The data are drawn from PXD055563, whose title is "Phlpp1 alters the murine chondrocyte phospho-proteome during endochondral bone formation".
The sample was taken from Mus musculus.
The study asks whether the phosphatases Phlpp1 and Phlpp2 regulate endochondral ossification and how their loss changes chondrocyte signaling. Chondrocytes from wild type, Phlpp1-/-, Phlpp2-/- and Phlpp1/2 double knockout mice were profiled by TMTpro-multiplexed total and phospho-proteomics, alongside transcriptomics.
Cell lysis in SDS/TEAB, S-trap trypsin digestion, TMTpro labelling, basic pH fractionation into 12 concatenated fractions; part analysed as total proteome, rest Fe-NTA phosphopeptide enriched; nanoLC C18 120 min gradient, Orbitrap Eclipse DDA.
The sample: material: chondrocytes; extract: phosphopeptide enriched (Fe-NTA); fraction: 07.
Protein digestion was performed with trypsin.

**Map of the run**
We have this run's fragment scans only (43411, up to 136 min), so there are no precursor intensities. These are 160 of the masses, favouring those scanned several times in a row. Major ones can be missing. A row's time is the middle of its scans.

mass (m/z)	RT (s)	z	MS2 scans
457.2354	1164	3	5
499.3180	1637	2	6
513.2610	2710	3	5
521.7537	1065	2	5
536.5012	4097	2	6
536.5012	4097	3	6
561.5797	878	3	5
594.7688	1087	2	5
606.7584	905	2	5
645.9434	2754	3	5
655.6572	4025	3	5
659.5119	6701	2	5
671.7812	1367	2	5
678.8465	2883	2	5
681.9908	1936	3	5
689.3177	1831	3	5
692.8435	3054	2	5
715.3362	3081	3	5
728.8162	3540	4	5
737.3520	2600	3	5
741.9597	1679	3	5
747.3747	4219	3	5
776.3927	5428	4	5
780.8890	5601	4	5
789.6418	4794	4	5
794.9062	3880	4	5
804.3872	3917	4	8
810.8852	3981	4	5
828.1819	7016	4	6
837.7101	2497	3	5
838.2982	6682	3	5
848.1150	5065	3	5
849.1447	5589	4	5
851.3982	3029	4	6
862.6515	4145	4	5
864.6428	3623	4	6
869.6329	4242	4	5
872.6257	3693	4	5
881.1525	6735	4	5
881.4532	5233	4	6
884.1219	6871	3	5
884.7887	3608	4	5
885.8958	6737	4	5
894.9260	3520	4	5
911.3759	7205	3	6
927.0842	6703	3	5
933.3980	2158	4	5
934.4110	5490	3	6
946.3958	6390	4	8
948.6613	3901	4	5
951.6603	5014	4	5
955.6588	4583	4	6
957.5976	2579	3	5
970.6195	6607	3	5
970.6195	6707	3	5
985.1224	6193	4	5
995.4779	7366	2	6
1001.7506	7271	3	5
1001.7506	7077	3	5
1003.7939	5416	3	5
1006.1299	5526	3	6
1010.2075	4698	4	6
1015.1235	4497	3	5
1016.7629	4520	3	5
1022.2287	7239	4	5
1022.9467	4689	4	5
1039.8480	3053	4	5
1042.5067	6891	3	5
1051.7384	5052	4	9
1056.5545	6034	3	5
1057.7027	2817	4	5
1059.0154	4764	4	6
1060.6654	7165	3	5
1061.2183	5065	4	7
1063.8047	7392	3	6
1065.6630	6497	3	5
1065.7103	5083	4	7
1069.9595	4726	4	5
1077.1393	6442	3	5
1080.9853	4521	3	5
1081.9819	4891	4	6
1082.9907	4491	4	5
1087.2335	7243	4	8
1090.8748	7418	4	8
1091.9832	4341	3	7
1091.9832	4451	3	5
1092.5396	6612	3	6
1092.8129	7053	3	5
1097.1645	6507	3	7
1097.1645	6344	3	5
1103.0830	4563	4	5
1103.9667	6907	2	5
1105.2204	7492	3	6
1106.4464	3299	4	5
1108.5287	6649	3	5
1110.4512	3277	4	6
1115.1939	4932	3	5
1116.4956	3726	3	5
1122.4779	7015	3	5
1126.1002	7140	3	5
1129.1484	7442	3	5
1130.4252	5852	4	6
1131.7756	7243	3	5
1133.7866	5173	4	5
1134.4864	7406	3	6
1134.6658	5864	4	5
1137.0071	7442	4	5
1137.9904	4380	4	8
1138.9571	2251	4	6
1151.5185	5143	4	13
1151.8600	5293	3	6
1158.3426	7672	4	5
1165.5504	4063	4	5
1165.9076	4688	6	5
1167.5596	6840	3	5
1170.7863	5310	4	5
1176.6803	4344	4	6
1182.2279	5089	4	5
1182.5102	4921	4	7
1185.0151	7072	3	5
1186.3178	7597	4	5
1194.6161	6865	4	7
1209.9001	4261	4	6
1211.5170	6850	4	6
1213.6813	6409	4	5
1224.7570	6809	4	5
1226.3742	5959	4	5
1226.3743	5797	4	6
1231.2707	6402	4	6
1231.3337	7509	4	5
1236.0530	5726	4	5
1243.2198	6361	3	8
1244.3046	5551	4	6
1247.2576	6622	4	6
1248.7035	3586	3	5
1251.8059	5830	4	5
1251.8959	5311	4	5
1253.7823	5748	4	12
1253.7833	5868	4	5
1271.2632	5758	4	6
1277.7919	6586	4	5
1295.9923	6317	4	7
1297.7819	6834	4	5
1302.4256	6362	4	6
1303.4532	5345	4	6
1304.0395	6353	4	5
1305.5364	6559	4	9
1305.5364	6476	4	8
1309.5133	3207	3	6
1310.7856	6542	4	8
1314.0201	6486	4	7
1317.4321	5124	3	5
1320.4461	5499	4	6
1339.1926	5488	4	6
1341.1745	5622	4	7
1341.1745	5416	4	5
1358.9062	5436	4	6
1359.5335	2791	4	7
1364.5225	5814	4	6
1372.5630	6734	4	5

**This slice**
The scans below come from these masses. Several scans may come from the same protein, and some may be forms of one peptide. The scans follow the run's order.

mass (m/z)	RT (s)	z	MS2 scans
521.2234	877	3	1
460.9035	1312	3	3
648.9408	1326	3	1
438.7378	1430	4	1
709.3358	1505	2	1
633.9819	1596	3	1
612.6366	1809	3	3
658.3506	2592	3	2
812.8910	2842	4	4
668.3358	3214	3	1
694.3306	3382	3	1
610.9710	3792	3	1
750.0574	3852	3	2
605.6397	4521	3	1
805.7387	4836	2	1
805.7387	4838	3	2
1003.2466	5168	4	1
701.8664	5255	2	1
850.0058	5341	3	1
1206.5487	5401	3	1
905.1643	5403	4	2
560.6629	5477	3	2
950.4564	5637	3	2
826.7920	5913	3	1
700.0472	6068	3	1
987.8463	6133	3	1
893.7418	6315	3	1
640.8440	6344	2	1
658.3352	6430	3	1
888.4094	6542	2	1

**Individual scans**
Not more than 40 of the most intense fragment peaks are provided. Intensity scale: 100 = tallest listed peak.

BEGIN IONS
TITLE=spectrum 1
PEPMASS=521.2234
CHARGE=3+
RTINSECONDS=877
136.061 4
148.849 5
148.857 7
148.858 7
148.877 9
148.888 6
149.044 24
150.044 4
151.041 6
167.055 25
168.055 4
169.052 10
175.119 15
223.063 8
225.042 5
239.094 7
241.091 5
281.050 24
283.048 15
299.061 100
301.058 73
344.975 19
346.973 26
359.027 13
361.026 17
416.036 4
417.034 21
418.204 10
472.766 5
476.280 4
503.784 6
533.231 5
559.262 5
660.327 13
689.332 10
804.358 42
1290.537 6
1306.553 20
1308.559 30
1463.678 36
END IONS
Likeliest peptide: (tmtpro)-GNS(ph)DDRDNER
ID confidence: 0.99
Source protein: Paternally-expressed gene 3 protein (Peg3, Q3URU2)
Peak identities:
- y(1), 175.119
- y(3), 418.204
- b(2), 476.280
- y(4), 533.231
- b(4)-H3PO4, 660.327
- y(5), 689.332
- y(6), 804.358

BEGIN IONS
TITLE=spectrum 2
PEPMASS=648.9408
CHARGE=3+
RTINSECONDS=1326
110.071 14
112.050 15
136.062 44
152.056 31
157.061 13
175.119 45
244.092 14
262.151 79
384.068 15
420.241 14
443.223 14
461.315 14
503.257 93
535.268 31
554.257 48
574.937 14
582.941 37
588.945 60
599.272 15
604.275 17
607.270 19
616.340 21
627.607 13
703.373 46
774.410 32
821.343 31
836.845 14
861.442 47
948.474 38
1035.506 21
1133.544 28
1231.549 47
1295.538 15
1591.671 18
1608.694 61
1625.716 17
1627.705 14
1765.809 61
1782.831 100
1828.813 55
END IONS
Likeliest peptide: (tmtpro)-DDDRRS(ph)M(ox)DYESR
ID confidence: 0.99
Source protein: Paternally-expressed gene 3 protein (Peg3, Q3URU2)
Peak identities:
- y(1), 175.119
- y(2), 262.151
- b(1), 420.241
- b(2), 535.268
- y(4), 554.257
- y(9)-H3PO4 2+, 599.272
- precursor-CH4SO 3+, 627.607

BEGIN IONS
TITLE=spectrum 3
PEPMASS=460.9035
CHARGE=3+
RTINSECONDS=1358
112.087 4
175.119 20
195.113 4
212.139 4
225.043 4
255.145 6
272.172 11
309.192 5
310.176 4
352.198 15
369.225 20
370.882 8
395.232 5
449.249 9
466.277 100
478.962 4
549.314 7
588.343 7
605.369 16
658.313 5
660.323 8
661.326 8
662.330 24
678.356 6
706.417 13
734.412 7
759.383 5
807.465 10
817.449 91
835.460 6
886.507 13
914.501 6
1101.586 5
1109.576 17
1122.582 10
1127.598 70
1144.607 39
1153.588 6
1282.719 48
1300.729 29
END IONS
Likeliest peptide: (tmtpro)-SGRET(ph)PPPR
ID confidence: 0.99
Source protein: Paternally-expressed gene 3 protein (Peg3, Q3URU2)
Peak identities:
- immonium R-NH3, 112.087
- y(1), 175.119
- int PP, 195.113
- y(2)-NH3, 255.145
- y(2), 272.172
- y(3)-NH3, 352.198
- y(3), 369.225
- y(4)-NH3, 449.249
- y(4), 466.277
- y(5)-H3PO4, 549.314
- b(3)-NH3, 588.343
- b(3), 605.369
- y(6)-H3PO4, 678.356
- a(4), 706.417
- b(4), 734.412
- b(5)-H3PO4, 817.449
- b(6)-H3PO4, 914.501

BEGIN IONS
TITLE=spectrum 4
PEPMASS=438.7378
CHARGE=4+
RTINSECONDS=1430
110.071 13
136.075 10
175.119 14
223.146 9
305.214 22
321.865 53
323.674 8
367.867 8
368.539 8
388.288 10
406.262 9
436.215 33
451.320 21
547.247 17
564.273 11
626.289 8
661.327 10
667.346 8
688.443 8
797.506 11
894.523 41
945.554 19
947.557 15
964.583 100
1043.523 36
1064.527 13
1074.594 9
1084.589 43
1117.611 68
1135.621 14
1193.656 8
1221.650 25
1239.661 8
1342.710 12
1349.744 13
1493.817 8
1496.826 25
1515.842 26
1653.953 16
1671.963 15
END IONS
Likeliest peptide: (tmtpro)-TASRRS(ph)EEK(tmtpro)
ID confidence: 0.40
Runners-up: (tmtpro)-TAS(ph)RRSEEK(tmtpro) [0.25]
The peaks do not settle the modification site.
Source protein: Putative RNA-binding protein Luc7-like 1 (Luc7l, Q9CYI4), if the peptide is right
Peak identities (best match):
- tag ion, 305.214
- b(1), 406.262
- y(1), 451.320
- b(6)-H3PO4, 945.554
- b(6), 1043.523
- b(7)-H3PO4, 1074.594

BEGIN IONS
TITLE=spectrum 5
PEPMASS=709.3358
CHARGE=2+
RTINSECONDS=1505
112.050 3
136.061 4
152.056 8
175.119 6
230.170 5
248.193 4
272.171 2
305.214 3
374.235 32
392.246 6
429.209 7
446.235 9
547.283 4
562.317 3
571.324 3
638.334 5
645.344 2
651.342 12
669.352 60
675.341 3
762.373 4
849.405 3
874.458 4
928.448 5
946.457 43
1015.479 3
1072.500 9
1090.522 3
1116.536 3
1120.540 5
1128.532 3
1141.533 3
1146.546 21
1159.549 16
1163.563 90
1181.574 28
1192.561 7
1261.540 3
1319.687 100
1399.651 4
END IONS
Likeliest peptide: (tmtpro)-S(ph)PSSQTPSSR
ID confidence: 0.99
Source protein: Denticleless protein homolog (Dtl, Q3TLR7)
Peak identities:
- y(1), 175.119
- tag ion, 305.214
- y(4)-NH3, 429.209
- y(4), 446.235
- y(5), 547.283
- y(6), 675.341
- y(7), 762.373
- y(8), 849.405
- b(6)-H3PO4, 874.458
- y(9)-H2O, 928.448
- y(9), 946.457

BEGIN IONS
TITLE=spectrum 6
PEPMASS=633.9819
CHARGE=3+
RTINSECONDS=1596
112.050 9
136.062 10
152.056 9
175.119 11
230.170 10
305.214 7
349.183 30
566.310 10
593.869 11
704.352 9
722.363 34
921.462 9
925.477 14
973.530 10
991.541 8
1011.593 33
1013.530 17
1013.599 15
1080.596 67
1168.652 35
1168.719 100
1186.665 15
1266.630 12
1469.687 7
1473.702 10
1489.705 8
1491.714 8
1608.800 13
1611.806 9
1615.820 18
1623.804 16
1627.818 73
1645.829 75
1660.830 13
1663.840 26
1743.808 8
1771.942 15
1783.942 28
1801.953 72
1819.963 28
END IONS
Likeliest peptide: (tmtpro)-SSSSS(ph)PSK(tmtpro)DSSR
ID confidence: 0.50
Runners-up: (tmtpro)-SSSS(ph)SPSK(tmtpro)DSSR [0.10]
The peaks do not settle the modification site.
Source protein: GTPase-activating protein and VPS9 domain-containing protein 1 (Gapvd1, Q6PAR5), if the peptide is right
Peak identities (best match):
- y(1), 175.119
- tag ion, 305.214
- y(3), 349.183
- b(3), 566.310
- b(5)-H3PO4, 722.363
- y(7), 1080.596
- b(11)-H3PO4, 1627.818

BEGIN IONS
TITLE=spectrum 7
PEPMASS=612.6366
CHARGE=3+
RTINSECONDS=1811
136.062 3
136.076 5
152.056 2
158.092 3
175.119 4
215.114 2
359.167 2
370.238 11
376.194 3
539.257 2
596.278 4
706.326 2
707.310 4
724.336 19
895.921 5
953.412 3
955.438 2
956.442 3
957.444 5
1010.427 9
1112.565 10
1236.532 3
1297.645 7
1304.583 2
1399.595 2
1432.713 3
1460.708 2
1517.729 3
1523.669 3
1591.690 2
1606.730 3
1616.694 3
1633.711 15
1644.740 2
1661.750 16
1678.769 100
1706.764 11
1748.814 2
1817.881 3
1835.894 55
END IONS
Likeliest peptide: no confident match

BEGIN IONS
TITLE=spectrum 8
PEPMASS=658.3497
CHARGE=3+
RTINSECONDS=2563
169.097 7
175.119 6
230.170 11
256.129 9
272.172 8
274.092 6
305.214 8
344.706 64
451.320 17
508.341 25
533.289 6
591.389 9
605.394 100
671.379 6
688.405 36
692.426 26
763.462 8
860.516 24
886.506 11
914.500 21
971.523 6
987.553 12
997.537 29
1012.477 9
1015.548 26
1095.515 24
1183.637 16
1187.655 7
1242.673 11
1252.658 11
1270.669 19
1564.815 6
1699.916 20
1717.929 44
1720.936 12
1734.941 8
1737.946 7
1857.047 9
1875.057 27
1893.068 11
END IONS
Likeliest peptide: (tmtpro)-RSAS(ph)PETPASPGK(tmtpro)
ID confidence: 0.98
Source protein: Pro-interleukin-16 (Il16, O54824)
Peak identities:
- int PA, 169.097
- int PAS, 256.129
- tag ion, 305.214
- b(4)-H3PO4 2+, 344.706
- y(1), 451.320
- y(2), 508.341
- a(3), 591.389
- y(3), 605.394
- b(4)-H3PO4, 688.405
- y(4), 692.426
- y(5), 763.462
- y(6), 860.516
- b(6)-H3PO4, 914.500
- b(6), 1012.477
- b(7)-H3PO4, 1015.548
- b(7)-H2O, 1095.515
- b(9)-H3PO4, 1183.637
- y(9), 1187.655
- b(10)-H3PO4, 1270.669

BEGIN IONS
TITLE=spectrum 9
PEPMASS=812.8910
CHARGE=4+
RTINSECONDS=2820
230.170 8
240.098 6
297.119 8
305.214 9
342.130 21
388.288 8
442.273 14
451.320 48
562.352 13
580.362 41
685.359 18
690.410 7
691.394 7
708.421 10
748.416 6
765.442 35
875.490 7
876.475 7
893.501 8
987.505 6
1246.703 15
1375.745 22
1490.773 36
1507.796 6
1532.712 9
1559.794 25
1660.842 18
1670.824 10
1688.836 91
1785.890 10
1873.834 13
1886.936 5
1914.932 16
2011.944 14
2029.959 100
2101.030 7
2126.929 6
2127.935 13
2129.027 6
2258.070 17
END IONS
Likeliest peptide: (tmtpro)-HQDEK(tmtpro)EDS(ph)EPEDVEQGQEK(tmtpro)
ID confidence: 0.99
Source protein: Midasin (Mdn1, A2ANY6)
Peak identities:
- tag ion, 305.214
- int PED, 342.130
- b(1), 442.273
- y(1), 451.320
- y(2)-H2O, 562.352
- y(2), 580.362
- b(3), 685.359
- y(3)-H2O, 690.410
- y(3)-NH3, 691.394
- y(3), 708.421
- y(4)-NH3, 748.416
- y(4), 765.442
- y(5)-H2O, 875.490
- y(5)-NH3, 876.475
- y(5), 893.501
- b(5), 1246.703
- b(6), 1375.745
- b(7), 1490.773
- b(8)-H3PO4, 1559.794
- b(9)-H3PO4, 1688.836
- b(10)-H3PO4, 1785.890
- b(11)-H3PO4, 1914.932
- b(12)-H3PO4, 2029.959
- b(12), 2127.935
- b(13)-H3PO4, 2129.027
- b(14)-H3PO4, 2258.070

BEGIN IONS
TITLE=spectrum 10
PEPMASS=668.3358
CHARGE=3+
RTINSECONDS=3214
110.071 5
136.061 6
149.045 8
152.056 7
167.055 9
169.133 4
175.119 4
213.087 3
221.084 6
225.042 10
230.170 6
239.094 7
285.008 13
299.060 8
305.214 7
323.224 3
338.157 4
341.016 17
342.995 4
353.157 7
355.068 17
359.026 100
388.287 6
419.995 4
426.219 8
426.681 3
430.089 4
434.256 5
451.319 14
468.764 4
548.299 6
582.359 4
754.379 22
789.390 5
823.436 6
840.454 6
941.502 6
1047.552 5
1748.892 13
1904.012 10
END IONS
Likeliest peptide: (tmtpro)-ENHS(ph)PLTGSNMK(tmtpro)
ID confidence: 0.99
Source protein: SLIT and NTRK-like protein 6 (Slitrk6, Q8C110)
Peak identities:
- immonium H, 110.071
- tag ion, 305.214
- b(5)-H3PO4 2+, 426.219
- b(4) 2+, 426.681
- b(1), 434.256
- y(1), 451.319
- b(2), 548.299
- y(2), 582.359
- b(4)-H3PO4, 754.379
- y(5)-NH3, 823.436
- y(5), 840.454
- y(6), 941.502

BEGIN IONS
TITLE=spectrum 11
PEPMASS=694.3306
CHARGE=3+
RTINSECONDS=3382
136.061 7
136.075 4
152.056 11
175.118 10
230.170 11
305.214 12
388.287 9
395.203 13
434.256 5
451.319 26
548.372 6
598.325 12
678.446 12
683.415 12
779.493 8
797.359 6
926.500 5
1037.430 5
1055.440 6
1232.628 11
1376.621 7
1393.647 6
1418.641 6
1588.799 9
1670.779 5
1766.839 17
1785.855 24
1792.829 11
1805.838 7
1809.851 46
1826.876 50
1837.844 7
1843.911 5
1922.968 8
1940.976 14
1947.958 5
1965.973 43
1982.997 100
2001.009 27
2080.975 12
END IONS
Likeliest peptide: (tmtpro)-ERS(ph)LREESWEYGR
ID confidence: 0.90
Source protein: Putative RNA-binding protein Luc7-like 1 (Luc7l, Q9CYI4)
Peak identities:
- immonium Y, 136.075
- y(1), 175.118
- tag ion, 305.214
- y(3), 395.203
- b(1), 434.256
- y(6), 797.359
- y(8)-H2O, 1037.430
- y(8), 1055.440
- y(11)-H3PO4, 1393.647
- b(10)-H3PO4, 1588.799
- precursor, 2080.975

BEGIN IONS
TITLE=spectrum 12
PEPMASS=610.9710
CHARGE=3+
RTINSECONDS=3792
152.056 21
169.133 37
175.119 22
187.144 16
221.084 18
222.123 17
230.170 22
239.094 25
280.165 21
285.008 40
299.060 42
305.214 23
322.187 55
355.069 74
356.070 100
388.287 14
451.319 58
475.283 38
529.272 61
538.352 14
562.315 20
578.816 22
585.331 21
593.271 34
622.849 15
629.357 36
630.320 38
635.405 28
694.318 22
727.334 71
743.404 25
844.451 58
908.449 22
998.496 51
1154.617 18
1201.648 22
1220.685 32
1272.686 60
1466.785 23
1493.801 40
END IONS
Likeliest peptide: (tmtpro)-TS(ph)PGPVTITPSSM(ox)R
ID confidence: 0.85
Source protein: Denticleless protein homolog (Dtl, Q3TLR7)
Peak identities:
- y(1), 175.119
- tag ion, 305.214
- b(2)-H3PO4, 475.283
- y(5)-CH4SO, 529.272
- y(5), 593.271
- b(4)-H3PO4, 629.357
- y(6)-CH4SO, 630.320
- y(6), 694.318
- b(4), 727.334
- y(7)-CH4SO, 743.404
- y(8)-CH4SO, 844.451
- y(8), 908.449

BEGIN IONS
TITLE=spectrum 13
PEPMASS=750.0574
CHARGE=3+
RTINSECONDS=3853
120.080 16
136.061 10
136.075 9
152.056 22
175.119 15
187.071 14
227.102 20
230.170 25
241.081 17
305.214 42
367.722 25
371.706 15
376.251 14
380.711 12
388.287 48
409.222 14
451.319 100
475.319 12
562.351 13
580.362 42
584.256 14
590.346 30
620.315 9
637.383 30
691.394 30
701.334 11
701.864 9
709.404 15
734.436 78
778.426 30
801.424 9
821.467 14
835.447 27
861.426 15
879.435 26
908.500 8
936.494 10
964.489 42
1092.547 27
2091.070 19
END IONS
Likeliest peptide: (tmtpro)-AVDTSGEQFTSSPGEK(tmtpro)
ID confidence: 0.99
Source protein: Protein O-glucosyltransferase 2 (Poglut2, Q9JHP7)
Peak identities:
- immonium F, 120.080
- int GE, 187.071
- tag ion, 305.214
- y(4) 2+, 367.722
- b(1), 376.251
- y(1), 451.319
- b(2), 475.319
- a(3), 562.351
- y(2), 580.362
- b(3), 590.346
- y(3), 637.383
- b(4), 691.394
- y(4), 734.436
- b(5), 778.426
- y(5), 821.467
- b(6), 835.447
- y(6), 908.500
- a(7), 936.494
- b(7), 964.489
- b(8), 1092.547

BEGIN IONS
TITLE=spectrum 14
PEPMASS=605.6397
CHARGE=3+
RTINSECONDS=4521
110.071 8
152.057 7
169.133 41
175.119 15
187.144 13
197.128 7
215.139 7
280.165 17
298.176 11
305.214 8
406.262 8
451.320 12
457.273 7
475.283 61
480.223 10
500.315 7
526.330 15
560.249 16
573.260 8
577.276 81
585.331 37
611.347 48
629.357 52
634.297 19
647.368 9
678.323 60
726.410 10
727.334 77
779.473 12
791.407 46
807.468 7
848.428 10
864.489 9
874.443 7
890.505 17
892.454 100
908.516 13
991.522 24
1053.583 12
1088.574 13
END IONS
Compared with scan 12, the neutral mass is about 15.99 Da lighter. Recurring here: that scan's b(4) and y(1). Moved by the same mass: scan 12's y(5) to 577.276, y(6) to 678.323, y(8) to 892.454.
Likeliest peptide: (tmtpro)-TS(ph)PGPVTITPSSMR
ID confidence: 0.98
Source protein: Denticleless protein homolog (Dtl, Q3TLR7)
Peak identities:
- int PV-CO, 169.133
- y(1), 175.119
- int TI-CO, 187.144
- int PV, 197.128
- int TI, 215.139
- int PVT-H2O, 280.165
- int PVT, 298.176
- tag ion, 305.214
- b(1), 406.262
- b(2)-H3PO4, 475.283
- y(4), 480.223
- y(5)-NH3, 560.249
- b(2), 573.260
- y(5), 577.276
- b(4)-H3PO4, 629.357
- y(6), 678.323
- b(5)-H3PO4, 726.410
- b(4), 727.334
- y(7), 791.407
- y(8)-H2O, 874.443
- y(8), 892.454
- y(9), 991.522
- y(10), 1088.574

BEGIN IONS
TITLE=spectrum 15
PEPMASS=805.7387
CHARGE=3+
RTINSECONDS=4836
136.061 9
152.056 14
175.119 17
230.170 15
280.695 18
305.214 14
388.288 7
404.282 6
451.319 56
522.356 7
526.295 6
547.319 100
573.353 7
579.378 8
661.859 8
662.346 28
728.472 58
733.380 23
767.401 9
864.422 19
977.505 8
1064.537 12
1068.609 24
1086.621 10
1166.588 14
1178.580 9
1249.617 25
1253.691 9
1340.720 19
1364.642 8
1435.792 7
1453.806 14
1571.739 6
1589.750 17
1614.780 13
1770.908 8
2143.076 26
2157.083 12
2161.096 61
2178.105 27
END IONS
Likeliest peptide: (tmtpro)-VRVS(ph)PQDANSLMANGTLTR with an M+1 precursor
ID confidence: 0.55
Source protein: Catenin delta-1 (Ctnnd1, P30999), if the peptide is right
Peak identities:
- y(1), 175.119
- b(2) 2+, 280.695
- tag ion, 305.214
- b(1), 404.282
- y(5), 547.319
- b(4)-H3PO4, 728.472
- b(7)-H3PO4, 1068.609
- b(7), 1166.588
- b(9)-H3PO4, 1253.691
- b(10)-H3PO4, 1340.720
- b(11)-H3PO4, 1453.806
- y(15)-NH3, 1571.739

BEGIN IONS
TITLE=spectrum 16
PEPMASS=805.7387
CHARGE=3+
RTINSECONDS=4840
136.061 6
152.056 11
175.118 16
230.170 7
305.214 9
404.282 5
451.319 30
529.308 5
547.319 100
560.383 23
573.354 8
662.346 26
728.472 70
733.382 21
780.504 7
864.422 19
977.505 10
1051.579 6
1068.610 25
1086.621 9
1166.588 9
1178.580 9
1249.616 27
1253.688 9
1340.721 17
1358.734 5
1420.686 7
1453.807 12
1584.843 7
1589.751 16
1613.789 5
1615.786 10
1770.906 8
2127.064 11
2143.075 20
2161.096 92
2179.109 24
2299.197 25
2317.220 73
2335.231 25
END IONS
Likeliest peptide: (tmtpro)-VRVSPQDANS(ph)LMAN(deam)GTLTR
ID confidence: 0.90
Source protein: Catenin delta-1 (Ctnnd1, P30999)
Peak identities:
- y(1), 175.118
- tag ion, 305.214
- b(1), 404.282
- y(5)-H2O, 529.308
- y(5), 547.319
- b(2), 560.383
- y(6), 662.346
- b(4)-H2O, 728.472
- y(7), 733.382
- y(8), 864.422
- y(9), 977.505
- b(7)-H2O, 1068.610
- b(7), 1086.621
- b(9)-H2O, 1253.688
- b(10)-H3PO4, 1340.721
- b(10)-H2O, 1420.686
- b(11)-H3PO4, 1453.807
- b(12)-H3PO4, 1584.843
- b(14)-H3PO4, 1770.906

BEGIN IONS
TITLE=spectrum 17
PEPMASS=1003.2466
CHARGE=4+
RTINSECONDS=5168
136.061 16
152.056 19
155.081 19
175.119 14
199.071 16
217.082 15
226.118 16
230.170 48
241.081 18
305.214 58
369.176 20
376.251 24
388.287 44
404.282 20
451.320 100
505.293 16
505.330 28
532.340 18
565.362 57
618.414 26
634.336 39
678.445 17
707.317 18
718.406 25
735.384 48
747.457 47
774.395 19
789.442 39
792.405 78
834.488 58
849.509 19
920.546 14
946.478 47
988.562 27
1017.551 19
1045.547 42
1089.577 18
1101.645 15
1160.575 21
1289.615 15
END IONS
Likeliest peptide: (tmtpro)-AEETGPGVDEEDSELVAK(tmtpro)DDS(ph)LDAGNLNK(tmtpro)
ID confidence: 0.50
Runners-up: (tmtpro)-AEETGPGVDEEDS(ph)ELVAK(tmtpro)DDSLDAGNLNK(tmtpro) [0.50]
The peaks do not settle the modification site.
Source protein: Midasin (Mdn1, A2ANY6)
Peak identities (best match):
- int GP, 155.081
- int SE-H2O, 199.071
- int SE, 217.082
- tag ion, 305.214
- int PGVD, 369.176
- b(1), 376.251
- y(1), 451.320
- b(2), 505.293
- y(2), 565.362
- b(3), 634.336
- y(3), 678.445
- b(4), 735.384
- b(5)-H2O, 774.395
- b(5), 792.405
- y(5), 849.509
- y(6), 920.546
- b(7), 946.478
- a(8), 1017.551
- b(8), 1045.547
- b(9), 1160.575
- b(10), 1289.615

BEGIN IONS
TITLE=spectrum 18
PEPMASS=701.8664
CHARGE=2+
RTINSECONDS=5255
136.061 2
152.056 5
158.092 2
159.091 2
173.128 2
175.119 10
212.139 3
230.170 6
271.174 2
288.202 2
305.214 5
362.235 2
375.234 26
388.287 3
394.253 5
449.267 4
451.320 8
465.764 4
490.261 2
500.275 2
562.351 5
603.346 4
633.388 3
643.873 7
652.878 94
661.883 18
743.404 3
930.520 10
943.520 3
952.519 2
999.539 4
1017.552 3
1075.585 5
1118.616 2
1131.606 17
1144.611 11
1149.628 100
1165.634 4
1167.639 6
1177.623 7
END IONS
Likeliest peptide: (tmtpro)-GSLAS(ph)LDSLR
ID confidence: 0.99
Source protein: Catenin delta-1 (Ctnnd1, P30999)
Peak identities:
- y(1)-NH3, 158.092
- y(1), 175.119
- y(2)-NH3, 271.174
- y(2), 288.202
- tag ion, 305.214
- b(1), 362.235
- y(3), 375.234
- b(2), 449.267
- y(4), 490.261
- b(3), 562.351
- y(5), 603.346
- b(4), 633.388
- precursor-H3PO4 2+, 652.878
- y(7)-H3PO4, 743.404
- b(7)-H3PO4, 930.520
- y(9)-H3PO4, 943.520
- b(8)-H3PO4, 1017.552

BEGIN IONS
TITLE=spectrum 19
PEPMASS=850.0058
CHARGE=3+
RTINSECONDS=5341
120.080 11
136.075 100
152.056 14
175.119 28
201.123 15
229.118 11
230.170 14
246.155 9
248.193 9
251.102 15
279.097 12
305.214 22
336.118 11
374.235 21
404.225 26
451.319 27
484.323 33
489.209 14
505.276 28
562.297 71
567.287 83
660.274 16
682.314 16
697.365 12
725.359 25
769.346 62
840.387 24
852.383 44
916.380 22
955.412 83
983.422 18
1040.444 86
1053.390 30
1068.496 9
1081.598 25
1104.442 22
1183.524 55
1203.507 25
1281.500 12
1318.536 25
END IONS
Likeliest peptide: (tmtpro)-S(ph)MGYDDLDYGMM(ox)SDYGTAR
ID confidence: 0.95
Source protein: Catenin delta-1 (Ctnnd1, P30999)
Peak identities:
- immonium Y, 136.075
- y(1), 175.119
- int DL-CO, 201.123
- int DL, 229.118
- y(2), 246.155
- int YD-CO, 251.102
- int YD, 279.097
- tag ion, 305.214
- int GYD, 336.118
- y(4), 404.225
- b(2)-H3PO4, 505.276
- b(3)-H3PO4, 562.297
- y(5), 567.287
- b(3), 660.274
- y(6), 682.314
- b(4)-H3PO4, 725.359
- y(7), 769.346
- b(5)-H3PO4, 840.387
- y(8)-CH4SO, 852.383
- y(8), 916.380
- b(6)-H3PO4, 955.412
- y(9)-CH4SO, 983.422
- y(10)-CH4SO, 1040.444
- b(6), 1053.390
- b(7)-H3PO4, 1068.496
- y(10), 1104.442
- b(8)-H3PO4, 1183.524
- y(11)-CH4SO, 1203.507
- b(8), 1281.500
- y(12)-CH4SO, 1318.536

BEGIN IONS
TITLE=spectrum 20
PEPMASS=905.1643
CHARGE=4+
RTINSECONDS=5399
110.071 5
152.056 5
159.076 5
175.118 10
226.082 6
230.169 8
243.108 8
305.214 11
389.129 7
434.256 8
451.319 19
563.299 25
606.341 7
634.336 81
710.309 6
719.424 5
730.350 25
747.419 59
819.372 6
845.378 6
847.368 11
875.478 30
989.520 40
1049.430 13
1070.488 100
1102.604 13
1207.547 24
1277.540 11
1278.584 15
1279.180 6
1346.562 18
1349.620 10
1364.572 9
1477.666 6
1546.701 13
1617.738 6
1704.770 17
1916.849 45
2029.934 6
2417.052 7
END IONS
Likeliest peptide: (tmtpro)-EEALQNISADDLPDSAS(ph)QAAHPQDSAFSYR
ID confidence: 0.95
Source protein: GTPase-activating protein and VPS9 domain-containing protein 1 (Gapvd1, Q6PAR5)
Peak identities:
- immonium H, 110.071
- int SA, 159.076
- y(1), 175.118
- int QN, 243.108
- tag ion, 305.214
- int SADD, 389.129
- b(1), 434.256
- b(2), 563.299
- a(3), 606.341
- b(3), 634.336
- a(4), 719.424
- y(6), 730.350
- b(4), 747.419
- y(7), 845.378
- b(5), 875.478
- b(6), 989.520
- y(9), 1070.488
- b(7), 1102.604
- y(10), 1207.547
- y(11), 1278.584
- y(12), 1349.620
- y(14)-H3PO4, 1546.701
- y(15)-H3PO4, 1617.738
- y(16)-H3PO4, 1704.770
- y(18)-H3PO4, 1916.849
- y(19)-H3PO4, 2029.934

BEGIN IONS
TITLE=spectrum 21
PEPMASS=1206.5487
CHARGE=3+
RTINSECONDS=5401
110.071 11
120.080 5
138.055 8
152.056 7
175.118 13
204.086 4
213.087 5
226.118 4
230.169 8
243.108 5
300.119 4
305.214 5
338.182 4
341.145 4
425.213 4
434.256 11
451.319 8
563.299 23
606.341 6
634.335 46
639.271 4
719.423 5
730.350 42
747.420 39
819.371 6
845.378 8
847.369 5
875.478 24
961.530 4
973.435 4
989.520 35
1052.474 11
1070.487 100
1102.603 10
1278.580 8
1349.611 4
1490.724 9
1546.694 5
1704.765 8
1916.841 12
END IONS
Same neutral mass as scan 20, in a different charge state and at about the same time. Shared peaks include that scan's b(6), b(7), y(1), y(6), y(7), y(9), y(11) and y(12).
Likeliest peptide: (tmtpro)-EEALQNISADDLPDSAS(ph)QAAHPQDSAFSYR
ID confidence: 0.80
Runners-up: (tmtpro)-EEALQNISADDLPDS(ph)ASQAAHPQDSAFSYR [0.20]
The peaks do not settle the modification site.
Source protein: GTPase-activating protein and VPS9 domain-containing protein 1 (Gapvd1, Q6PAR5)
Peak identities (best match):
- immonium H, 110.071
- immonium F, 120.080
- y(1), 175.118
- int PD, 213.087
- int PQ, 226.118
- int QN, 243.108
- int PDS, 300.119
- tag ion, 305.214
- y(2), 338.182
- int PQD, 341.145
- y(3), 425.213
- b(1), 434.256
- b(2), 563.299
- a(3), 606.341
- b(3), 634.335
- a(4), 719.423
- y(6), 730.350
- b(4), 747.420
- y(7), 845.378
- b(5), 875.478
- a(6), 961.530
- y(8), 973.435
- b(6), 989.520
- y(9)-H2O, 1052.474
- y(9), 1070.487
- b(7), 1102.603
- y(11), 1278.580
- y(12), 1349.611
- b(11), 1490.724
- y(14)-H3PO4, 1546.694
- y(16)-H3PO4, 1704.765
- y(18)-H3PO4, 1916.841

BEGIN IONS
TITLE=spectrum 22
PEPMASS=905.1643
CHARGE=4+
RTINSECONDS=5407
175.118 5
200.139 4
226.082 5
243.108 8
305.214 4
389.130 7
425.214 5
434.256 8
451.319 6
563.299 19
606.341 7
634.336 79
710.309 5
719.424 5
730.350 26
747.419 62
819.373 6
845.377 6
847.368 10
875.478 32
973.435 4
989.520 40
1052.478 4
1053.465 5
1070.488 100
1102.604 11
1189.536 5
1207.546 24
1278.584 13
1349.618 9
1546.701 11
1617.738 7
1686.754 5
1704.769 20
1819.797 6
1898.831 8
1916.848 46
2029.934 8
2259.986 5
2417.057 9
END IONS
Same precursor as scan 20 and at about the same time. Shared peaks include scan 20's b(7), y(1), y(6), y(7), y(9), y(10), y(11) and y(12).
Likeliest peptide: (tmtpro)-EEALQNISADDLPDSAS(ph)QAAHPQDSAFSYR
ID confidence: 0.95
Runners-up: (tmtpro)-EEALQNISADDLPDS(ph)ASQAAHPQDSAFSYR [0.05]
The peaks do not settle the modification site.
Source protein: GTPase-activating protein and VPS9 domain-containing protein 1 (Gapvd1, Q6PAR5)
Peak identities (best match):
- y(1), 175.118
- int QN, 243.108
- tag ion, 305.214
- int SADD, 389.130
- y(3), 425.214
- b(1), 434.256
- b(2), 563.299
- a(3), 606.341
- b(3), 634.336
- a(4), 719.424
- y(6), 730.350
- b(4), 747.419
- y(7), 845.377
- b(5), 875.478
- y(8), 973.435
- b(6), 989.520
- y(9)-H2O, 1052.478
- y(9)-NH3, 1053.465
- y(9), 1070.488
- b(7), 1102.604
- y(10)-H2O, 1189.536
- y(10), 1207.546
- y(11), 1278.584
- y(12), 1349.618
- y(14)-H3PO4, 1546.701
- y(15)-H3PO4, 1617.738
- y(16)-H3PO4, 1704.769
- y(17)-H3PO4, 1819.797
- y(18)-H3PO4, 1916.848
- y(19)-H3PO4, 2029.934
- y(21)-H3PO4, 2259.986

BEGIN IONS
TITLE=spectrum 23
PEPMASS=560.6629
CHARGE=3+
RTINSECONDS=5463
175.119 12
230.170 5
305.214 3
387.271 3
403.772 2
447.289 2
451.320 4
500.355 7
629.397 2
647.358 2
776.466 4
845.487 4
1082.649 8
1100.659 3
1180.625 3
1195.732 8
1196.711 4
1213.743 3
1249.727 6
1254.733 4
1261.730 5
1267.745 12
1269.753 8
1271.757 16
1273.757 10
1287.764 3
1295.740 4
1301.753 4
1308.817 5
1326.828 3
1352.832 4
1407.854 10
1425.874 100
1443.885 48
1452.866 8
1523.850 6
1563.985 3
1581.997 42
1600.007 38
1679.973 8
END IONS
Likeliest peptide: (tmtpro)-K(tmtpro)S(ph)FEILVR
ID confidence: 0.90
Source protein: Pro-interleukin-16 (Il16, O54824)
Peak identities:
- y(1), 175.119
- tag ion, 305.214
- y(3), 387.271
- b(2)-H3PO4 2+, 403.772
- y(4), 500.355
- y(5), 629.397
- b(5) 2+, 647.358
- y(6), 776.466
- y(7)-H3PO4, 845.487
- b(4)-H3PO4, 1082.649
- b(4), 1180.625
- b(5)-H3PO4, 1195.732
- b(6)-H3PO4, 1308.817
- precursor, 1679.973

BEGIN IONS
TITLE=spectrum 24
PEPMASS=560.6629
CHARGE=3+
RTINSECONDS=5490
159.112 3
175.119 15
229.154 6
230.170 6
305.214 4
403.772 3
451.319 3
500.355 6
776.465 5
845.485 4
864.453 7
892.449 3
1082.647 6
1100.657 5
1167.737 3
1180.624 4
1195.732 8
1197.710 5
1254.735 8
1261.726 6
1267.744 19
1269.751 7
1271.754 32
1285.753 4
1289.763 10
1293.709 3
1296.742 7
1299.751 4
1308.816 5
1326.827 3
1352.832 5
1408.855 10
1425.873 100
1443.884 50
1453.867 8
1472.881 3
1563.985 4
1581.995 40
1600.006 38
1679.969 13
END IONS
The same precursor as scan 23 and at about the same time. Recurring here: scan 23's b(4), y(1), y(4) and y(6).
Likeliest peptide: (tmtpro)-K(tmtpro)S(ph)FEILVR
ID confidence: 0.90
Source protein: Pro-interleukin-16 (Il16, O54824)
Peak identities:
- y(1), 175.119
- tag ion, 305.214
- b(2)-H3PO4 2+, 403.772
- y(4), 500.355
- y(6), 776.465
- y(7)-H3PO4, 845.485
- b(4)-H3PO4, 1082.647
- b(4), 1180.624
- b(5)-H3PO4, 1195.732
- b(5), 1293.709
- b(6)-H3PO4, 1308.816
- precursor, 1679.969

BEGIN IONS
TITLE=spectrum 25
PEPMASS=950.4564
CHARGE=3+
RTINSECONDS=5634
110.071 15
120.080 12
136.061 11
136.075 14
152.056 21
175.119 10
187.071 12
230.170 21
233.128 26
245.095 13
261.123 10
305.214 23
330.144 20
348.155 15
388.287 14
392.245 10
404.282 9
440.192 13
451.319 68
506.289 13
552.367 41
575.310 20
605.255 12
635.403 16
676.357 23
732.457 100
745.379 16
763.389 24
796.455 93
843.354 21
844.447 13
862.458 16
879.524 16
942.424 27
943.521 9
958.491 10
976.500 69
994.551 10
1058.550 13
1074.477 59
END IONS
Likeliest peptide: (tmtpro)-SNS(ph)TSVNPYSAGEIDFPM(ox)TK(tmtpro)
ID confidence: 0.90
Runners-up: (tmtpro)-SNST(ph)SVNPYSAGEIDFPM(ox)TK(tmtpro) [0.05]
The peaks do not settle the modification site.
Source protein: Pro-interleukin-16 (Il16, O54824)
Peak identities (best match):
- immonium F, 120.080
- immonium Y, 136.075
- int GE, 187.071
- int PY-CO, 233.128
- int PM(ox), 245.095
- int PY, 261.123
- tag ion, 305.214
- int PYS-H2O, 330.144
- int PYS, 348.155
- b(1), 392.245
- y(1), 451.319
- b(2), 506.289
- y(2), 552.367
- b(3)-H3PO4, 575.310
- int PYSAGE, 605.255
- y(3)-CH4SO, 635.403
- b(4)-H3PO4, 676.357
- y(4)-CH4SO, 732.457
- b(5)-H3PO4, 763.389
- y(4), 796.455
- b(5)-H2O, 843.354
- b(6)-H3PO4, 862.458
- y(5)-CH4SO, 879.524
- b(6)-H2O, 942.424
- y(5), 943.521
- b(7)-H3PO4, 976.500
- y(6)-CH4SO, 994.551
- y(6), 1058.550
- b(7), 1074.477

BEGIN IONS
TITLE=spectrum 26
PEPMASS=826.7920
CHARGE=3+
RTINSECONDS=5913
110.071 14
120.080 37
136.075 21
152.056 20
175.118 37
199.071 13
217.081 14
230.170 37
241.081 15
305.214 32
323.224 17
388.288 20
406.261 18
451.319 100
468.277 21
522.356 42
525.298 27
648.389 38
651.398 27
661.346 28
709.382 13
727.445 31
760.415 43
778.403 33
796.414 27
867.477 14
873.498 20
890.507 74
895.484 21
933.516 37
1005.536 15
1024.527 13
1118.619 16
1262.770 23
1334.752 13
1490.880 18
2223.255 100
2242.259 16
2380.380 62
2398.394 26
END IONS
Likeliest peptide: (tmtpro)-K(tmtpro)SLS(ph)QQLDYPILGTAR
ID confidence: 0.65
Runners-up: (tmtpro)-K(tmtpro)S(ph)LSQQLDYPILGTAR [0.25]
The peaks do not settle the modification site.
Source protein: Pro-interleukin-16 (Il16, O54824)
Peak identities (best match):
- immonium Y, 136.075
- y(1), 175.118
- tag ion, 305.214
- y(7), 727.445
- y(8), 890.507
- y(9), 1005.536
- y(10), 1118.619
- b(6)-H3PO4, 1262.770
- b(8)-H3PO4, 1490.880

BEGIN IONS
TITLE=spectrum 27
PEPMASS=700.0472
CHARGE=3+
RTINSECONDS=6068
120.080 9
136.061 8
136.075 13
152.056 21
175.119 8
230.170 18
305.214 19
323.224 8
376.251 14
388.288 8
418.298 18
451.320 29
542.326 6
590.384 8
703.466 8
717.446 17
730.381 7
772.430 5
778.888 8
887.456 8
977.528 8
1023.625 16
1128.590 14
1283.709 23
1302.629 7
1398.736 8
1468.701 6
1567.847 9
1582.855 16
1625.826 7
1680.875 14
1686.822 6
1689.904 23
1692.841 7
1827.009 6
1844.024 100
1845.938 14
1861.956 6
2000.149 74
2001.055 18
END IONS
Likeliest peptide: (tmtpro)-LALDMEIS(ph)AYRK(tmtpro)
ID confidence: 0.90
Source protein: Lamin-B1 (Lmnb1, P14733) (or a close relative)
Peak identities:
- immonium Y, 136.075
- tag ion, 305.214
- b(1), 418.298
- y(1), 451.320
- y(2)-NH3, 590.384
- b(4), 717.446
- b(6), 977.528
- y(6)-H3PO4, 1023.625
- y(8)-H3PO4, 1283.709
- y(9)-H3PO4, 1398.736
- y(11)-H3PO4, 1582.855

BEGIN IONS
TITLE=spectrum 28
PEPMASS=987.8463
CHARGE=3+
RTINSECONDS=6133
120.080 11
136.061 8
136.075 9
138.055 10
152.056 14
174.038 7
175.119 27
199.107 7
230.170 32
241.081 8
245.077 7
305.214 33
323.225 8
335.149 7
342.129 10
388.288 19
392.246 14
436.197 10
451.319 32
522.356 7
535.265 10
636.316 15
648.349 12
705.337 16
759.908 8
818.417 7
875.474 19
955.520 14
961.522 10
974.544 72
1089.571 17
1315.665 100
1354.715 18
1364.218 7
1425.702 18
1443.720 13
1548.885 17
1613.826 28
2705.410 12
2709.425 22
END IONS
Likeliest peptide: (tmtpro)-SEDS(ph)IK(tmtpro)GLQPEDVNLLVTC(cam)R
ID confidence: 0.99
Source protein: Sodium/myo-inositol cotransporter (Slc5a3, Q9JKZ2)
Peak identities:
- y(1), 175.119
- int ED, 245.077
- tag ion, 305.214
- y(2), 335.149
- int PED, 342.129
- b(1), 392.246
- y(3), 436.197
- y(4), 535.265
- b(3), 636.316
- y(5), 648.349
- b(4)-H3PO4, 705.337
- b(8) 2+, 759.908
- b(5)-H3PO4, 818.417
- y(7), 875.474
- y(8), 974.544
- y(9), 1089.571
- y(11), 1315.665
- y(12)-H2O, 1425.702
- y(12), 1443.720
- b(9)-H3PO4, 1548.885
- y(14), 1613.826

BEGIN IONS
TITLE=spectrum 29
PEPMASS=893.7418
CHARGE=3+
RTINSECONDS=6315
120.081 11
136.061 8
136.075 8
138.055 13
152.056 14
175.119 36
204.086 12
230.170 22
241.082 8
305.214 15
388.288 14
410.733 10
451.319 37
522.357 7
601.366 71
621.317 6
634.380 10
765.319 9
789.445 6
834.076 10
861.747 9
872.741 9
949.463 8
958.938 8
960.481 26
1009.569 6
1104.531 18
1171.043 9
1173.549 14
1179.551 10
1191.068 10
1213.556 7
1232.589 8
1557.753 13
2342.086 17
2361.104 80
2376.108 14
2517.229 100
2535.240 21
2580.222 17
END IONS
Likeliest peptide: (tmtpro)-SNDRNS(ph)M(ox)EIQC(cam)EVDALLER
ID confidence: 0.90
Source protein: Kinesin-like protein KIF23 (Kif23, E9Q5G3)
Peak identities:
- y(1), 175.119
- tag ion, 305.214
- y(5), 601.366
- b(3), 621.317
- b(6)-H3PO4, 960.481
- y(9), 1104.531
- y(10), 1232.589
- y(13)-CH4SO, 1557.753

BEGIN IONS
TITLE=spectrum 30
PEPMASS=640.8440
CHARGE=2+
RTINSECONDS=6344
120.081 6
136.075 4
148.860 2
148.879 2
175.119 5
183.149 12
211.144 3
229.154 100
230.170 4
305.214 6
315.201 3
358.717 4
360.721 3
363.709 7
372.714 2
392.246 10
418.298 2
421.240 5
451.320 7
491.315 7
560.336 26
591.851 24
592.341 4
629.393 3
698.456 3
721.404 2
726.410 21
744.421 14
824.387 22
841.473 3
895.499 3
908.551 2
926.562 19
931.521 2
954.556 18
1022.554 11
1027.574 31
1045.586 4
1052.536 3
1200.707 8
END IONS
Likeliest peptide: (tmtpro)-SVS(ph)PSPLPL
ID confidence: 0.95
Source protein: Kinesin-like protein KIF23 (Kif23, E9Q5G3)
Peak identities:
- y(2)-H2O, 211.144
- y(2), 229.154
- tag ion, 305.214
- b(1), 392.246
- b(2), 491.315
- b(3)-H3PO4, 560.336
- precursor-H3PO4 2+, 591.851
- b(5)-H3PO4, 744.421
- b(5)-H2O, 824.387
- b(6)-H3PO4, 841.473
- b(7)-H3PO4, 954.556
- b(7), 1052.536

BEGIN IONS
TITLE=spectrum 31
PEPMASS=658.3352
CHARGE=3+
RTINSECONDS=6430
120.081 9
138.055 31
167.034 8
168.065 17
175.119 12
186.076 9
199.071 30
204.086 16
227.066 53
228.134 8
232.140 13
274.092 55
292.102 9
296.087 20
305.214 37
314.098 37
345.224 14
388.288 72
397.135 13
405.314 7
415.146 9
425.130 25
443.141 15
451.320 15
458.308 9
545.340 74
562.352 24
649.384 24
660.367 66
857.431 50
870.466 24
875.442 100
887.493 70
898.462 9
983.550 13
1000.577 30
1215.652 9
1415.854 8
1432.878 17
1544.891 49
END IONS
Likeliest peptide: (ac)-S(ph)DSEK(tmtpro)LNLDSIIGR
ID confidence: 0.80
Runners-up: (ac)-SDS(ph)EK(tmtpro)LNLDSIIGR [0.15]
The peaks do not settle the modification site.
Source protein: Serine/threonine-protein phosphatase PP1-alpha catalytic subunit (Ppp1ca, P62137)
Peak identities (best match):
- y(1), 175.119
- b(2)-H3PO4, 227.066
- int LN, 228.134
- y(2), 232.140
- tag ion, 305.214
- b(3)-H3PO4, 314.098
- y(3), 345.224
- b(4)-H3PO4, 443.141
- y(4), 458.308
- y(5), 545.340
- int EK(tmtpro), 562.352
- int SEK(tmtpro), 649.384
- y(6), 660.367
- y(8)-NH3, 870.466
- b(5)-H3PO4, 875.442
- y(8), 887.493
- y(9)-NH3, 983.550
- y(9), 1000.577
- b(8)-H3PO4, 1215.652
- y(10)-NH3, 1415.854
- y(10), 1432.878
- y(11)-NH3, 1544.891

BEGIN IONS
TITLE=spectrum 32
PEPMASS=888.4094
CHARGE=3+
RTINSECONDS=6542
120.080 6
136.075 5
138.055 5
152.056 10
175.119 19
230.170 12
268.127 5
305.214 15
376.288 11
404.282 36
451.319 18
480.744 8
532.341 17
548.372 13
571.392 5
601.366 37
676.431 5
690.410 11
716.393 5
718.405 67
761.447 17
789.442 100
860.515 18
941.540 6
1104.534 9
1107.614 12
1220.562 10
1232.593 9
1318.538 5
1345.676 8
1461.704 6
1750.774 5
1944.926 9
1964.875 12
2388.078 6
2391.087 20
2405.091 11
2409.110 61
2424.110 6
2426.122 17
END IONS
Relative to scan 29, the neutral mass is about 16.00 Da lighter. The peaks in common include scan 29's y(1), y(5), y(9) and y(10).
Likeliest peptide: (tmtpro)-SNDRNS(ph)MEIQC(cam)EVDALLER
ID confidence: 0.60
Runners-up: (tmtpro)-S(ph)NDRNSMEIQC(cam)EVDALLER [0.35]
The peaks do not settle the modification site.
Source protein: Kinesin-like protein KIF23 (Kif23, E9Q5G3)
Peak identities (best match):
- y(1), 175.119
- tag ion, 305.214
- b(6)-H3PO4 2+, 480.744
- y(5), 601.366
- y(6), 716.393
- y(9), 1104.534
- b(8)-H3PO4, 1220.562
- y(10), 1232.593
- b(8), 1318.538
- y(11), 1345.676
- b(10)-H3PO4, 1461.704
- b(12)-H3PO4, 1750.774
- y(16)-H3PO4, 1944.926
- b(14)-H3PO4, 1964.875

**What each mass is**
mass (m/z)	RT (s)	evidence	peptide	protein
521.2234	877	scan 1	(tmtpro)-GNS(ph)DDRDNER	Peg3
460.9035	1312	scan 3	(tmtpro)-SGRET(ph)PPPR	Peg3
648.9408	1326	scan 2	(tmtpro)-DDDRRS(ph)M(ox)DYESR	Peg3
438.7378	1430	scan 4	(tmtpro)-TASRRS(ph)EEK(tmtpro) (only a guess)	Luc7l, if the peptide is right
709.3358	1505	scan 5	(tmtpro)-S(ph)PSSQTPSSR	Dtl
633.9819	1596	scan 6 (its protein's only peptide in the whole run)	(tmtpro)-SSSSS(ph)PSK(tmtpro)DSSR (uncertain)	Gapvd1, if the peptide is right (rests on one peptide)
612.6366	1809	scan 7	unknown	-
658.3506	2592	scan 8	(tmtpro)-RSAS(ph)PETPASPGK(tmtpro)	Il16
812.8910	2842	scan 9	(tmtpro)-HQDEK(tmtpro)EDS(ph)EPEDVEQGQEK(tmtpro)	Mdn1
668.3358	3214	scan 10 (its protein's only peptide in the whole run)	(tmtpro)-ENHS(ph)PLTGSNMK(tmtpro)	Slitrk6 (rests on one peptide)
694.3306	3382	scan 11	(tmtpro)-ERS(ph)LREESWEYGR	Luc7l
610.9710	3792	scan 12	(tmtpro)-TS(ph)PGPVTITPSSM(ox)R	Dtl
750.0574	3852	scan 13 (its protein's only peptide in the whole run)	(tmtpro)-AVDTSGEQFTSSPGEK(tmtpro)	Poglut2 (rests on one peptide)
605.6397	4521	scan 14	(tmtpro)-TS(ph)PGPVTITPSSMR	Dtl
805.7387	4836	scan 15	(tmtpro)-VRVS(ph)PQDANSLMANGTLTR with an M+1 precursor (uncertain)	Ctnnd1, if the peptide is right
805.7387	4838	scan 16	(tmtpro)-VRVSPQDANS(ph)LMAN(deam)GTLTR	Ctnnd1
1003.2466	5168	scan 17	(tmtpro)-AEETGPGVDEEDSELVAK(tmtpro)DDS(ph)LDAGNLNK(tmtpro) (site uncertain)	Mdn1
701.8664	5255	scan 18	(tmtpro)-GSLAS(ph)LDSLR	Ctnnd1
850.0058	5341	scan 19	(tmtpro)-S(ph)MGYDDLDYGMM(ox)SDYGTAR	Ctnnd1
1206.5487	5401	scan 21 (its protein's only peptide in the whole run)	(tmtpro)-EEALQNISADDLPDSAS(ph)QAAHPQDSAFSYR (site uncertain)	Gapvd1 (rests on one peptide)
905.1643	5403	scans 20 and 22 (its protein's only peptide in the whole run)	(tmtpro)-EEALQNISADDLPDSAS(ph)QAAHPQDSAFSYR	Gapvd1 (rests on one peptide)
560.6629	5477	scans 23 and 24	(tmtpro)-K(tmtpro)S(ph)FEILVR	Il16
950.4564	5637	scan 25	(tmtpro)-SNS(ph)TSVNPYSAGEIDFPM(ox)TK(tmtpro) (site uncertain)	Il16
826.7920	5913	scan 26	(tmtpro)-K(tmtpro)SLS(ph)QQLDYPILGTAR (site uncertain)	Il16
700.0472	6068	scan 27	(tmtpro)-LALDMEIS(ph)AYRK(tmtpro)	Lmnb1 (or a close relative)
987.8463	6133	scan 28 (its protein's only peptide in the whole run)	(tmtpro)-SEDS(ph)IK(tmtpro)GLQPEDVNLLVTC(cam)R	Slc5a3 (rests on one peptide)
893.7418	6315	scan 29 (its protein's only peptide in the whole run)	(tmtpro)-SNDRNS(ph)M(ox)EIQC(cam)EVDALLER	Kif23 (rests on one peptide)
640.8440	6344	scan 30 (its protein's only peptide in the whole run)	(tmtpro)-SVS(ph)PSPLPL	Kif23 (rests on one peptide)
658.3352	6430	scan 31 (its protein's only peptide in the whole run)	(ac)-S(ph)DSEK(tmtpro)LNLDSIIGR (site uncertain)	Ppp1ca (rests on one peptide)
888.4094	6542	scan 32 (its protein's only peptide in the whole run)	(tmtpro)-SNDRNS(ph)MEIQC(cam)EVDALLER (site uncertain)	Kif23 (rests on one peptide)

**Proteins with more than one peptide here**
- Scans 1, 2 and 3: 3 peptides of Paternally-expressed gene 3 protein (Peg3, Q3URU2). These scans cover residues 21-29, 85-96 and 461-470 of its 1571 residues.
- Scans 5, 12 and 14: 2 peptides of Denticleless protein homolog (Dtl, Q3TLR7). These scans cover residues 678-687 and 693-706 of its 729 residues.
- Scans 8, 23, 24, 25 and 26: 4 peptides of Pro-interleukin-16 (Il16, O54824). These scans cover residues 137-156, 174-189, 582-589 and 677-689 of its 1322 residues.
- Scans 9 and 17: 2 peptides of Midasin (Mdn1, A2ANY6). These scans cover residues 4788-4816 and 4820-4838 of its 5589 residues.
- Scans 16, 18 and 19: 3 peptides of Catenin delta-1 (Ctnnd1, P30999). These scans cover residues 44-62, 288-306 and 345-354 of its 938 residues. Scan 15 may belong here too.
- Scans 29, 30 and 32: 2 peptides of Kinesin-like protein KIF23 (Kif23, E9Q5G3). These scans cover residues 155-173 and 683-691 of its 953 residues.